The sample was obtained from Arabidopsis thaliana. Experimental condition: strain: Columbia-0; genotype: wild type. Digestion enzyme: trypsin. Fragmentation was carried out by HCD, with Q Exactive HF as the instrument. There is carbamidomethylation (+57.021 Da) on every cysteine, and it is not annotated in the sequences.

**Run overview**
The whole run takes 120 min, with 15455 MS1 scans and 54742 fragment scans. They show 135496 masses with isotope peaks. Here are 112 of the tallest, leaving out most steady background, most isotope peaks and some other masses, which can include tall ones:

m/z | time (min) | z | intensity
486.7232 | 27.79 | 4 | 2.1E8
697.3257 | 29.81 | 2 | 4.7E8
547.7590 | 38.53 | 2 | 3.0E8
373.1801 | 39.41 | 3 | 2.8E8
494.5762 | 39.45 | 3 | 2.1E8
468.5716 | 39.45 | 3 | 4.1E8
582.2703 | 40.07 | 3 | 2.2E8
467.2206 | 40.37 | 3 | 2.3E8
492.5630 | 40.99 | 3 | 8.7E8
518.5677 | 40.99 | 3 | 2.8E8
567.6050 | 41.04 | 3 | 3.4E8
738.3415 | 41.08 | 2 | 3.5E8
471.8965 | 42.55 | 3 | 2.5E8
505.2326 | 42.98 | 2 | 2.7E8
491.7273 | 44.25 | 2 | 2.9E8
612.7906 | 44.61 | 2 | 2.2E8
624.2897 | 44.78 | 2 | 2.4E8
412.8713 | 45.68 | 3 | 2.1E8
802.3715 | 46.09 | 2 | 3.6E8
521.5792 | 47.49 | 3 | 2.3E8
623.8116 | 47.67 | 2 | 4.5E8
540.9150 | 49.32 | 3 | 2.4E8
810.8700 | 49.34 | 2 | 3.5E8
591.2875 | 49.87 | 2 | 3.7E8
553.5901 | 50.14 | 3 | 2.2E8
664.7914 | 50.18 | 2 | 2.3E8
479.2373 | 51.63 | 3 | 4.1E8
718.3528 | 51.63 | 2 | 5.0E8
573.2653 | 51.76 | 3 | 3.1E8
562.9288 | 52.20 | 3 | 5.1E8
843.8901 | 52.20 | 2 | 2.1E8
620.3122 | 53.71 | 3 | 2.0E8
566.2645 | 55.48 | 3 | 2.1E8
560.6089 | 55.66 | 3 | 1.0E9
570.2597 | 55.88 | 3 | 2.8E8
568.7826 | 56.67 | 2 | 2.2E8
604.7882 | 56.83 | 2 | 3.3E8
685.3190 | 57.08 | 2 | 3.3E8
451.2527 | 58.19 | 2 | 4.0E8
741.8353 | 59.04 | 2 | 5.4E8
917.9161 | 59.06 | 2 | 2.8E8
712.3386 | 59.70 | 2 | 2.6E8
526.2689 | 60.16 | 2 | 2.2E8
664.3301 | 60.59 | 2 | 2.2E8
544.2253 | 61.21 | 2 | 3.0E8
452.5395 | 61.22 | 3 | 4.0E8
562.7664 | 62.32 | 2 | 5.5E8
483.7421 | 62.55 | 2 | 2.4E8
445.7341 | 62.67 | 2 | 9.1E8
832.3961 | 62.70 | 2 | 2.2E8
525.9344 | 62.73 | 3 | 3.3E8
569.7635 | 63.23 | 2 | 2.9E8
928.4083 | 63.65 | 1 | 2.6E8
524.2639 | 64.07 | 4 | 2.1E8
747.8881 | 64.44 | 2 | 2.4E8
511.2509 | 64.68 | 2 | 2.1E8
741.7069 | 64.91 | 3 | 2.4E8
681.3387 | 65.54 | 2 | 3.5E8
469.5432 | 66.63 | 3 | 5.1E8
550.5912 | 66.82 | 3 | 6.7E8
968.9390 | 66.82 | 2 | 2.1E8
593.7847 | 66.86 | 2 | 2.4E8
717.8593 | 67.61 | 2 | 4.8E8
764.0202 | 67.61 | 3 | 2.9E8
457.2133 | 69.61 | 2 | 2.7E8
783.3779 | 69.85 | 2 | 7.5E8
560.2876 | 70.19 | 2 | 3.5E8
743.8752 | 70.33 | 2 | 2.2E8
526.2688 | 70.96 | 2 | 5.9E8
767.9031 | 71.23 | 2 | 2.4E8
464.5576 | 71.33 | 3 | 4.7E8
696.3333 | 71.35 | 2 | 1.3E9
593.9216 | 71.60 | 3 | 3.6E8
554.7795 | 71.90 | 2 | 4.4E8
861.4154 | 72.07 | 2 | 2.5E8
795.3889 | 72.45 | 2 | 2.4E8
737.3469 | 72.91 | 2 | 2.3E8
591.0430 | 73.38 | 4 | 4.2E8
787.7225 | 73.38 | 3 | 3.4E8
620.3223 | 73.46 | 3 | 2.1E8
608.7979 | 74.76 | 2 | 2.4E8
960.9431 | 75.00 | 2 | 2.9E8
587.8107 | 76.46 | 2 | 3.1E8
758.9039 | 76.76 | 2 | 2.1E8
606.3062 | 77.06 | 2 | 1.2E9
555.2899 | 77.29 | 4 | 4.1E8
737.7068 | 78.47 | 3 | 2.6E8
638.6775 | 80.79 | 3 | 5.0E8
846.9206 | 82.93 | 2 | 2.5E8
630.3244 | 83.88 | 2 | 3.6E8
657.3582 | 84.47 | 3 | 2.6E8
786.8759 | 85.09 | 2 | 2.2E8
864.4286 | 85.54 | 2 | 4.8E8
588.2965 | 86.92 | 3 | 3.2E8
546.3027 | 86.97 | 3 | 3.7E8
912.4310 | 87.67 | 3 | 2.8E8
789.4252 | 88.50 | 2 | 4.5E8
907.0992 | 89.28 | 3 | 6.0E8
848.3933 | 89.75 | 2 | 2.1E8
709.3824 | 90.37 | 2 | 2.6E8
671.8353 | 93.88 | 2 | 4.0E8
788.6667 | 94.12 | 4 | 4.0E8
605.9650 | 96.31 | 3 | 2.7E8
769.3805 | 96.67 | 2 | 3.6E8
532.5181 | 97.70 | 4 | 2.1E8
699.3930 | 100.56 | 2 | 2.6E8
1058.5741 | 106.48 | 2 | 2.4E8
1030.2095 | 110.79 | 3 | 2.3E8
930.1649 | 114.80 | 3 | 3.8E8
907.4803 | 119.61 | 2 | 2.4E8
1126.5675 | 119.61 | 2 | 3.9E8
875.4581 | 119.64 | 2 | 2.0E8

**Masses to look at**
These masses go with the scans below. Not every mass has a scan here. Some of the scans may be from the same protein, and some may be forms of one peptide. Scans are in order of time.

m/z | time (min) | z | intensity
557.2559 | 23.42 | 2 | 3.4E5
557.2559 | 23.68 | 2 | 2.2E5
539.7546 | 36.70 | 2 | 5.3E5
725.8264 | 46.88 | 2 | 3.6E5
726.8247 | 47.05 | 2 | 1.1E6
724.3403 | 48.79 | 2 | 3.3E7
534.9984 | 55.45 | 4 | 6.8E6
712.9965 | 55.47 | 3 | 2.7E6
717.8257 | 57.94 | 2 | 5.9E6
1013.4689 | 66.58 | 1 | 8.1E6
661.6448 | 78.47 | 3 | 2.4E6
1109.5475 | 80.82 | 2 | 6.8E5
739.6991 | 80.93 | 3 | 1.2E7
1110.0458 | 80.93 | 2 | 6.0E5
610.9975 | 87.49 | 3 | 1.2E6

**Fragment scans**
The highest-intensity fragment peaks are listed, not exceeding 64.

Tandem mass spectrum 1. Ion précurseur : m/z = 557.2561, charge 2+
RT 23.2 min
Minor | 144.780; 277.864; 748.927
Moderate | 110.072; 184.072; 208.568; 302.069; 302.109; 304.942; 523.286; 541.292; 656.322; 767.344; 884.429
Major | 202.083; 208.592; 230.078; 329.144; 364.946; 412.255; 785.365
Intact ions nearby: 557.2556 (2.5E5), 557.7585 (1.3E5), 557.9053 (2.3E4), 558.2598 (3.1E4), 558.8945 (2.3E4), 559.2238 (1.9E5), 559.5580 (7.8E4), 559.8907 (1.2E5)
Possible identities:
1. NDVEDEPPAK: firm
Peaks accounted for: 202.083 a2, 230.078 b2, 329.144 b3, 412.255 y4, 523.286 y5-H2O, 541.292 y5, 656.322 y6, 785.365 y7, 884.429 y8

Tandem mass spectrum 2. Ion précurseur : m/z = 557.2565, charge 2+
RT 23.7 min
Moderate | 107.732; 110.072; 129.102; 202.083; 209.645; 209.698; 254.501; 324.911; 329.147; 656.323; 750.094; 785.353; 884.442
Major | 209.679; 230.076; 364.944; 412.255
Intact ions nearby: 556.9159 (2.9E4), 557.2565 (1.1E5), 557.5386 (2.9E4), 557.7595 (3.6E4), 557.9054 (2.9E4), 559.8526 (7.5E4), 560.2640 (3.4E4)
Same precursor as scan 1. Shared peaks include scan 1's b2, b3, y4, y6, y7 and y8.
Possible identities:
1. NDVEDEPPAK: good
Peaks accounted for: 129.102 y1-H2O, 202.083 a2, 230.076 b2, 329.147 b3, 412.255 y4, 656.323 y6, 785.353 y7, 884.442 y8

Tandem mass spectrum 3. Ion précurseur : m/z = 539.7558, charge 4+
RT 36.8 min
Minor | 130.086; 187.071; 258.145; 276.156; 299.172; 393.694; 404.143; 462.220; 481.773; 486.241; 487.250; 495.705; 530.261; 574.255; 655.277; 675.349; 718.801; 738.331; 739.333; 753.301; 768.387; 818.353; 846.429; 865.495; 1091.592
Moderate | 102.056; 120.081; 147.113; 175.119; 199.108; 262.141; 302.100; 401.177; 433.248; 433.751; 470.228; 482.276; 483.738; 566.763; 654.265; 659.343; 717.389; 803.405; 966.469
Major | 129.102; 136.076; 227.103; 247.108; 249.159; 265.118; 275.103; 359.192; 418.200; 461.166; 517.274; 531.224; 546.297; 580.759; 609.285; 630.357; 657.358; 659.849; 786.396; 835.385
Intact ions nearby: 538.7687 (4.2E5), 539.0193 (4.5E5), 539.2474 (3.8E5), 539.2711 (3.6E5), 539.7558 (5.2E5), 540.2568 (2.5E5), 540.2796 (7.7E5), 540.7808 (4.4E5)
Possible identities:
1. AQHESQHGDAVM[+15.9949]ESIVNER via the M+3 peak: good
Peaks accounted for: 102.056 imm(E), 175.119 y1, 359.192 y6 2+, 401.177 y3-NH3, 418.200 y3, 495.705 b9 2+, 517.274 y4, 531.224 b10 2+, 580.759 b11 2+, 630.357 y5, 654.265 b12 2+, 717.389 y6, 718.801 b13 2+, 753.301 b14-H2O 2+, 818.353 b7, 835.385 y15-H2O 2+, 846.429 y7

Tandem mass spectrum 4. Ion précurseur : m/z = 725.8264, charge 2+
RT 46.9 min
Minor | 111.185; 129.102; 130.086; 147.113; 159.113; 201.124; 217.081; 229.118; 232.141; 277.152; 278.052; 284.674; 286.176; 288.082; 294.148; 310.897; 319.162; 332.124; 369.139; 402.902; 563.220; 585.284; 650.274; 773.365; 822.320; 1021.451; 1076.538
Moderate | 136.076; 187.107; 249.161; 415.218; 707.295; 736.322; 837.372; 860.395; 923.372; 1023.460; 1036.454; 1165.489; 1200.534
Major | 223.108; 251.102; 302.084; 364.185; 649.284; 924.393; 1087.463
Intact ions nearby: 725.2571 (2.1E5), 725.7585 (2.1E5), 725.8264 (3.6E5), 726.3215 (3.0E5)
Possible identities:
1. SYLYSTSPEEM[+15.9949]K: firm
Peaks accounted for: 129.102 y1-H2O, 130.086 y1-NH3, 136.076 imm(Y), 147.113 y1, 223.108 a2, 249.161 internal YL-CO, 251.102 b2, 277.152 internal YL, 294.148 y2, 364.185 b3, 585.284 y5-CH4SO, 649.284 y5, 736.322 y6, 773.365 y7-CH4SO, 837.372 y7, 860.395 y8-CH4SO, 924.393 y8, 1023.460 y9-CH4SO, 1087.463 y9, 1200.534 y10

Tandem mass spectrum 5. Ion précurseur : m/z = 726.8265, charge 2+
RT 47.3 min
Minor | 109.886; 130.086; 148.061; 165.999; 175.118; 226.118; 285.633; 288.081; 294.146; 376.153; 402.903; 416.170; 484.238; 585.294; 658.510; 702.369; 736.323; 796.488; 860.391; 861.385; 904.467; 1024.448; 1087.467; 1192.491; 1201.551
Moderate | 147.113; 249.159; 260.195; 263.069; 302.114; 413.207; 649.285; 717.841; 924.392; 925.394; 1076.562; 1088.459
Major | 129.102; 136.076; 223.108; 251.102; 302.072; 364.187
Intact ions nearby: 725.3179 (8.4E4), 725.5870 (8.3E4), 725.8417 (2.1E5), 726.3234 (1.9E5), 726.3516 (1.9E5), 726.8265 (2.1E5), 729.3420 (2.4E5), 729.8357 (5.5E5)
Possible identities:
1. SYLYSTSPEEM[+15.9949]K via the M+2 peak: firm
Peaks accounted for: 129.102 y1-H2O, 130.086 y1-NH3, 136.076 imm(Y), 147.113 y1, 223.108 a2, 251.102 b2, 294.146 y2, 364.187 b3, 649.285 y5, 736.323 y6, 924.392 y8, 925.394 y8 iso1, 1087.467 y9

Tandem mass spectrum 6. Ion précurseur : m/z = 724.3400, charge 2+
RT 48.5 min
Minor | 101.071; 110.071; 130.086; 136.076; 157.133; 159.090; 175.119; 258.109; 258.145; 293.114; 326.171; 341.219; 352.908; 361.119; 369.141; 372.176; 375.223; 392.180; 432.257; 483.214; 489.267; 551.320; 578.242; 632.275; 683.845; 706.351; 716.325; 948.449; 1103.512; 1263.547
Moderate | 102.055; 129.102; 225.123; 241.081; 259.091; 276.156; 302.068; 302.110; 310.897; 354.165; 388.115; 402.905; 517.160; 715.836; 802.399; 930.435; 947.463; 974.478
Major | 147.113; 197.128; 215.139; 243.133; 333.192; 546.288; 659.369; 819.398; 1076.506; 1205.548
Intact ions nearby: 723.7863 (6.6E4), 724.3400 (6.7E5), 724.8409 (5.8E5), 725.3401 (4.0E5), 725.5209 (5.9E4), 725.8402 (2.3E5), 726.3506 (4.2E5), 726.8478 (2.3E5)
Possible identities:
1. EIEEQCLGNVEK: firm
Peaks accounted for: 101.071 imm(Q), 102.055 a1, 129.102 y1-H2O, 130.086 y1-NH3, 147.113 y1, 215.139 a2, 225.123 b2-H2O, 241.081 internal EE-H2O, 243.133 b2, 258.109 internal EQ, 258.145 y2-H2O, 259.091 internal EE, 276.156 y2, 354.165 b3-H2O, 372.176 b3, 375.223 y3, 483.214 b4-H2O, 489.267 y4, 546.288 y5, 659.369 y6, 819.398 y7, 930.435 y8-NH3, 947.463 y8, 1076.506 y9, 1205.548 y10

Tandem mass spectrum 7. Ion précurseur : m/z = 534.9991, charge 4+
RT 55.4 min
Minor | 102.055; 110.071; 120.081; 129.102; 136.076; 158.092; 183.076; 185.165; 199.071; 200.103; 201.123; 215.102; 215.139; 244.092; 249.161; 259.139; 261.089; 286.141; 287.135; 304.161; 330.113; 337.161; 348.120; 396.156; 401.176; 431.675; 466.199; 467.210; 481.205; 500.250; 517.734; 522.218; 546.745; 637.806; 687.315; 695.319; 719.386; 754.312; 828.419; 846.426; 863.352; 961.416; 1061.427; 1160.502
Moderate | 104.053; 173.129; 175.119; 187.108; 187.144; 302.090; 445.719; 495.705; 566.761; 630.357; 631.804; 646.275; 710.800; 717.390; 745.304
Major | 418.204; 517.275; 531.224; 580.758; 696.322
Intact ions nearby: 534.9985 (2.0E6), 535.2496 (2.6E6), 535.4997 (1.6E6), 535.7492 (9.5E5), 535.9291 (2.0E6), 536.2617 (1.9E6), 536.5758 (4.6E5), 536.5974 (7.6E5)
Possible identities:
1. AQHESQHGDAVMESIVNER: firm
Peaks accounted for: 102.055 imm(E), 104.053 imm(M), 110.071 imm(H), 158.092 y1-NH3, 173.129 internal SI-CO, 175.119 y1, 183.076 b2-NH3, 200.103 b2, 201.123 internal SI, 244.092 internal NE, 259.139 y4 2+, 261.089 internal ME, 286.141 internal DAV, 287.135 y2-NH3, 304.161 y2, 330.113 internal MES-H2O, 337.161 b3, 348.120 internal MES, 401.176 y3-NH3, 418.204 y3, 466.199 b4, 495.705 b9 2+, 500.250 y4-NH3, 517.275 y4, 522.218 b10-H2O 2+, 531.224 b10 2+, 580.758 b11 2+, 630.357 y5, 631.804 y11 2+, 646.275 b12 2+, 710.800 b13 2+, 717.390 y6, 745.304 b14-H2O 2+, 754.312 b14 2+, 828.419 y7-H2O, 846.426 y7, 1061.427 b10, 1160.502 b11

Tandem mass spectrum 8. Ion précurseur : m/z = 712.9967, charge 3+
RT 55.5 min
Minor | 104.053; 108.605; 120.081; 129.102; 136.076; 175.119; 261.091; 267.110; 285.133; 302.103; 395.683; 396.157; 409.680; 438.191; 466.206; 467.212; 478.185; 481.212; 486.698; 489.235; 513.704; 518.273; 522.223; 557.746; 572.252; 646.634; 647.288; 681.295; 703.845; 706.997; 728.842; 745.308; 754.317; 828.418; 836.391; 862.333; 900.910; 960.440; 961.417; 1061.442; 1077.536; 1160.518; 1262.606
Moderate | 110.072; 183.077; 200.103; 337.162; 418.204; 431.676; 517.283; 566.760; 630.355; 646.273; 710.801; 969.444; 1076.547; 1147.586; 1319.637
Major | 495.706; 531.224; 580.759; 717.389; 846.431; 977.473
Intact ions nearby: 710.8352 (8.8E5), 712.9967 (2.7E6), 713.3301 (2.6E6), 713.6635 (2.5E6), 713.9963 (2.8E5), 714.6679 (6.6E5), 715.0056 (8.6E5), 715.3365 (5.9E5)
Same neutral mass as scan 7, in a different charge state and at about the same time. The peaks in common include scan 7's b12 2+, b13 2+, b14 2+, y1, y3, y5, y6 and y7.
Possible identities:
1. AQHESQHGDAVMESIVNER: firm
Peaks accounted for: 104.053 imm(M), 110.072 imm(H), 175.119 y1, 183.077 b2-NH3, 200.103 b2, 261.091 internal ME, 267.110 internal HE, 337.162 b3, 409.680 b7 2+, 418.204 y3, 438.191 b8 2+, 466.206 b4, 486.698 b9-H2O 2+, 489.235 y8 2+, 495.706 b9 2+, 522.223 b10-H2O 2+, 531.224 b10 2+, 580.759 b11 2+, 630.355 y5, 646.273 b12 2+, 646.634 y17 3+, 681.295 b6, 706.997 precursor-H2O 3+, 710.801 b13 2+, 717.389 y6, 728.842 y13 2+, 745.308 b14-H2O 2+, 754.317 b14 2+, 828.418 y7-H2O, 836.391 y15 2+, 846.431 y7, 900.910 y16 2+, 960.440 y8-NH3, 969.444 y17 2+, 977.473 y8, 1061.442 b10, 1076.547 y9, 1147.586 y10, 1160.518 b11, 1262.606 y11, 1319.637 y12

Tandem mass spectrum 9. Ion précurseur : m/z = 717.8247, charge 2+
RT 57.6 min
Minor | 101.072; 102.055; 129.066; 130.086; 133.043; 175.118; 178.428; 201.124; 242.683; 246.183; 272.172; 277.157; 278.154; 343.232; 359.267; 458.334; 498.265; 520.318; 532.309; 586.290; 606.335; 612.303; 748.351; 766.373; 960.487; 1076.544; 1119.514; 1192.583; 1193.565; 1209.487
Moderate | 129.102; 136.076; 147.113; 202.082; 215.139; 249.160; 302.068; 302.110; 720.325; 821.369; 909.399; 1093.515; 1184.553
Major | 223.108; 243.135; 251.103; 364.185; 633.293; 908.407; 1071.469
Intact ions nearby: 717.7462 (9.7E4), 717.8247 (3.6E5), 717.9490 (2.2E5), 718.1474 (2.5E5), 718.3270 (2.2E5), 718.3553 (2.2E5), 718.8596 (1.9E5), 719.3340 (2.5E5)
Compared with scan 4, the neutral mass is about 16.00 Da lighter. Recurring here: scan 4's b2, b3 and y1. Moved by the same mass: that scan's y5 to 633.293, y6 to 720.325, y7 to 821.369, y8 to 908.407, y9 to 1071.469.
Possible identities:
1. SYLYSTSPEEMK: firm
Peaks accounted for: 102.055 imm(E), 129.102 y1-H2O, 130.086 y1-NH3, 136.076 imm(Y), 147.113 y1, 223.108 a2, 249.160 internal YL-CO, 251.103 b2, 277.157 internal YL, 278.154 y2, 364.185 b3, 633.293 y5, 720.325 y6, 821.369 y7, 908.407 y8, 1071.469 y9, 1184.553 y10

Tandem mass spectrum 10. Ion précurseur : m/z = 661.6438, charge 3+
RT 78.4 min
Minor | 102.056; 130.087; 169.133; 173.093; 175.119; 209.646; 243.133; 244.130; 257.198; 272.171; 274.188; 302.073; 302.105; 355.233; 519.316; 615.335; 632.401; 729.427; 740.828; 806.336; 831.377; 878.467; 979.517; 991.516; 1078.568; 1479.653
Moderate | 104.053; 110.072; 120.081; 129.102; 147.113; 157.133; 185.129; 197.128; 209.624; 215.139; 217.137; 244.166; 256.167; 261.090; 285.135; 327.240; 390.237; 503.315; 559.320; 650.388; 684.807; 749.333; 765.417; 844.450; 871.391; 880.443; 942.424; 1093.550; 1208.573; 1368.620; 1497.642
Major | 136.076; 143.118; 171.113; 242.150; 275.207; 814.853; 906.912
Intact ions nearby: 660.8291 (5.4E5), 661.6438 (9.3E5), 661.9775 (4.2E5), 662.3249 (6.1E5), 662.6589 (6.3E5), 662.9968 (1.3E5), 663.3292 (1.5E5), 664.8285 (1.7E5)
Possible identities:
1. VAALMECDNVDDFIDKK: firm
Peaks accounted for: 102.056 imm(E), 104.053 imm(M), 120.081 imm(F), 129.102 y1-H2O, 130.087 y1-NH3, 143.118 a2, 147.113 y1, 157.133 internal AL-CO, 171.113 b2, 185.129 internal AL, 242.150 b3, 244.130 internal DK, 256.167 internal AAL, 257.198 y2-H2O, 261.090 internal ME, 275.207 y2, 327.240 a4, 355.233 b4, 390.237 y3, 503.315 y4, 650.388 y5, 684.807 y11 2+, 740.828 y12-NH3 2+, 749.333 y12 2+, 765.417 y6, 806.336 y13-NH3 2+, 814.853 y13 2+, 871.391 y14 2+, 880.443 y7, 906.912 y15 2+, 942.424 y16 2+, 979.517 y8, 1093.550 y9, 1208.573 y10, 1368.620 y11, 1479.653 y12-H2O, 1497.642 y12

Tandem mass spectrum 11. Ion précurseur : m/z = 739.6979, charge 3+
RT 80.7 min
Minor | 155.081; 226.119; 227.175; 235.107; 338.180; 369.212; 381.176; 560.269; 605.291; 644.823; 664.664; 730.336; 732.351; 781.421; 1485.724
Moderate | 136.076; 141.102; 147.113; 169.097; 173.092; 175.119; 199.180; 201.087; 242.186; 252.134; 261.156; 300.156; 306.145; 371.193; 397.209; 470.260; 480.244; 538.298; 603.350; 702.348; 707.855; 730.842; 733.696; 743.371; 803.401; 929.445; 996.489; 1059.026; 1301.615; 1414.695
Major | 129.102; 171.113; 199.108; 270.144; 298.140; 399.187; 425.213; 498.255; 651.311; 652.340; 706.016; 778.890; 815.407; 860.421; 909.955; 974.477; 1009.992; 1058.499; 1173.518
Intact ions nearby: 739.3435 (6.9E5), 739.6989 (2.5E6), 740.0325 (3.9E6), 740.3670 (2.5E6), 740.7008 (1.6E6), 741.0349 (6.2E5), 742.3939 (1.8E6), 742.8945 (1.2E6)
Possible identities:
1. TPAEVYAALKDENYNISYR: firm
Peaks accounted for: 136.076 imm(Y), 141.102 internal PA-CO, 169.097 internal PA, 171.113 a2, 173.092 internal AE-CO, 175.119 y1, 199.108 b2, 201.087 internal AE, 235.107 internal YA, 242.186 internal LK, 252.134 b3-H2O, 270.144 b3, 298.140 internal PAE, 300.156 internal AEV, 306.145 internal YAA, 338.180 y2, 371.193 a4, 381.176 b4-H2O, 397.209 internal PAEV, 399.187 b4, 425.213 y3, 470.260 a5, 480.244 b5-H2O, 498.255 b5, 538.298 y4, 560.269 internal PAEVY, 644.823 b12 2+, 651.311 y10 2+, 652.340 y5, 706.016 y18 3+, 707.855 y11 2+, 732.351 b7, 733.696 precursor-H2O 3+, 743.371 y12 2+, 778.890 y13 2+, 803.401 b8, 815.407 y6, 860.421 y14 2+, 909.955 y15 2+, 929.445 y7, 974.477 y16 2+, 1009.992 y17 2+, 1058.499 y8, 1173.518 y9, 1301.615 y10, 1414.695 y11, 1485.724 y12

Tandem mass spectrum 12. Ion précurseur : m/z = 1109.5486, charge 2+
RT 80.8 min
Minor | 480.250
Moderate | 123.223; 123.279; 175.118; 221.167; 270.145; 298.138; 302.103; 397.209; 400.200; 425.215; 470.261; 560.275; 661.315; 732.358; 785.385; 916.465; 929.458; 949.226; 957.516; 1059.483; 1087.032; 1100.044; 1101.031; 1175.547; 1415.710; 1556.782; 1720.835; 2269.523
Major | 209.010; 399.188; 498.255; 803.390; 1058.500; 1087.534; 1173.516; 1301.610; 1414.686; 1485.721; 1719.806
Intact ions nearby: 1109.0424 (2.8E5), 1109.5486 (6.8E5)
Possible identities:
1. TPAEVYAALKDENYNISYR via the M+1 peak: firm
Peaks accounted for: 175.118 y1, 270.145 b3, 298.138 internal PAE, 397.209 internal PAEV, 399.188 b4, 425.215 y3, 470.261 a5, 480.250 b5-H2O, 498.255 b5, 560.275 internal PAEVY, 661.315 b6, 732.358 b7, 785.385 b8-H2O, 803.390 b8, 916.465 b9, 929.458 y7, 1058.500 y8, 1100.044 precursor-H2O 2+, 1173.516 y9, 1301.610 y10, 1414.686 y11, 1485.721 y12, 1556.782 y13, 1719.806 y14

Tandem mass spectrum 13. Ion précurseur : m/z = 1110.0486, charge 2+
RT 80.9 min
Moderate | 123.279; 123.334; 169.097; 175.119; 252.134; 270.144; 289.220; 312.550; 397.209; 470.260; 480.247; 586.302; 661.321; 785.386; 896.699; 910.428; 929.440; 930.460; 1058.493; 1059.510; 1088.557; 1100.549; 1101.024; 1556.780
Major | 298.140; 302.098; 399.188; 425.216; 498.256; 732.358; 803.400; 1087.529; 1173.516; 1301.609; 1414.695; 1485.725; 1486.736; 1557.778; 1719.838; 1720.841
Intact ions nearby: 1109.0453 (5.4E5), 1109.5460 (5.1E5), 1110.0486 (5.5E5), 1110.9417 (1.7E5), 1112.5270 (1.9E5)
Possible identities:
1. TPAEVYAALKDENYNISYR via the M+2 peak: firm
Peaks accounted for: 169.097 internal PA, 175.119 y1, 252.134 b3-H2O, 270.144 b3, 298.140 internal PAE, 397.209 internal PAEV, 399.188 b4, 425.216 y3, 470.260 a5, 480.247 b5-H2O, 498.256 b5, 661.321 b6, 732.358 b7, 785.386 b8-H2O, 803.400 b8, 929.440 y7, 1058.493 y8, 1173.516 y9, 1301.609 y10, 1414.695 y11, 1485.725 y12, 1486.736 y12 iso1, 1556.780 y13, 1557.778 y13 iso1, 1719.838 y14, 1720.841 y14 iso1

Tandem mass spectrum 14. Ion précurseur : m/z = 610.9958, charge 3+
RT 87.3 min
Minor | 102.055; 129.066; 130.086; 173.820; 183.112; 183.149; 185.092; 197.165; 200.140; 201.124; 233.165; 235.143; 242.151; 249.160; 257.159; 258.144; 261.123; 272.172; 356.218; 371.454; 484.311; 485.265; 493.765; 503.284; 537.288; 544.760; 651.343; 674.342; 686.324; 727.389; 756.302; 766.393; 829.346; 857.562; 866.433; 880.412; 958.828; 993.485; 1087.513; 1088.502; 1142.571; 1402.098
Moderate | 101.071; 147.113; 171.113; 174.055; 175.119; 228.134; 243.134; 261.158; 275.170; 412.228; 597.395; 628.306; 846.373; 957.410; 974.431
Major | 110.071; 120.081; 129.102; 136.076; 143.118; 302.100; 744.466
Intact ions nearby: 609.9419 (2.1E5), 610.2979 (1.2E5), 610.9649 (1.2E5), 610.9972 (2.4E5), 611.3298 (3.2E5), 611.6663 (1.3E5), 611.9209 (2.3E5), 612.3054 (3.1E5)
Possible identities:
1. KLELLFLQW[+31.9898]SEHQK: good
Peaks accounted for: 101.071 imm(Q), 102.055 imm(E), 110.071 imm(H), 120.081 imm(F), 129.102 y1-H2O, 130.086 y1-NH3, 147.113 y1, 233.165 internal LF-CO, 242.151 internal LQ, 243.134 internal LE, 257.159 y2-H2O, 258.144 y2-NH3, 261.158 internal LF, 275.170 y2, 356.218 internal LEL, 412.228 y3, 484.311 b4, 503.284 internal ELLF, 597.395 b5, 628.306 y5, 674.342 y10 2+, 744.466 b6, 829.346 y6-NH3, 846.373 y6, 957.410 y7-NH3, 974.431 y7, 1087.513 y8

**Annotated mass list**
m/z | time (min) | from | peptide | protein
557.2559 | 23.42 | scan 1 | NDVEDEPPAK | Pinin/SDK/MemA protein domain-containing protein (A0A654E9Y9)
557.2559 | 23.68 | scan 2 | NDVEDEPPAK | Pinin/SDK/MemA protein domain-containing protein (A0A654E9Y9)
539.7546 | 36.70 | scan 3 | AQHESQHGDAVM[+15.9949]ESIVNER via the M+3 peak | Metal ion-binding protein (F4IX22)
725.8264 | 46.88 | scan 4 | SYLYSTSPEEM[+15.9949]K | Metal ion-binding protein (F4IX22)
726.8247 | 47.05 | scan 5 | SYLYSTSPEEM[+15.9949]K via the M+2 peak | Metal ion-binding protein (F4IX22)
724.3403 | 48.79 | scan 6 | EIEEQCLGNVEK | Pinin/SDK/MemA protein domain-containing protein (A0A654E9Y9)
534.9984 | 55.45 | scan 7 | AQHESQHGDAVMESIVNER | Metal ion-binding protein (F4IX22)
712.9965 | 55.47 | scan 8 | AQHESQHGDAVMESIVNER | Metal ion-binding protein (F4IX22)
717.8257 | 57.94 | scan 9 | SYLYSTSPEEMK | Metal ion-binding protein (F4IX22)
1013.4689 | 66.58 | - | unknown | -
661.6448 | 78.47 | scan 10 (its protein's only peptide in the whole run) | VAALMECDNVDDFIDKK | RECG1 (rests on one peptide)
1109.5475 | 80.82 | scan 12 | TPAEVYAALKDENYNISYR via the M+1 peak | Metal ion-binding protein (F4IX22)
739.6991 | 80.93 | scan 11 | TPAEVYAALKDENYNISYR | Metal ion-binding protein (F4IX22)
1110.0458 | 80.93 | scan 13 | TPAEVYAALKDENYNISYR via the M+2 peak | Metal ion-binding protein (F4IX22)
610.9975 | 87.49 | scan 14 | KLELLFLQW[+31.9898]SEHQK | Pinin/SDK/MemA protein domain-containing protein (A0A654E9Y9)

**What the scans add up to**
- Scans 1, 2, 6 and 14: 3 peptides of Pinin/SDK/MemA protein domain-containing protein (At1g15200, A0A654E9Y9). These scans cover residues 62-71, 241-254 and 355-366 of its 470 residues.
- Scans 3, 4, 5, 7, 8, 9, 11, 12 and 13: 3 peptides of Metal ion-binding protein (At3g62010, F4IX22). These scans cover residues 854-872, 1038-1056 and 1221-1232 of its 1254 residues.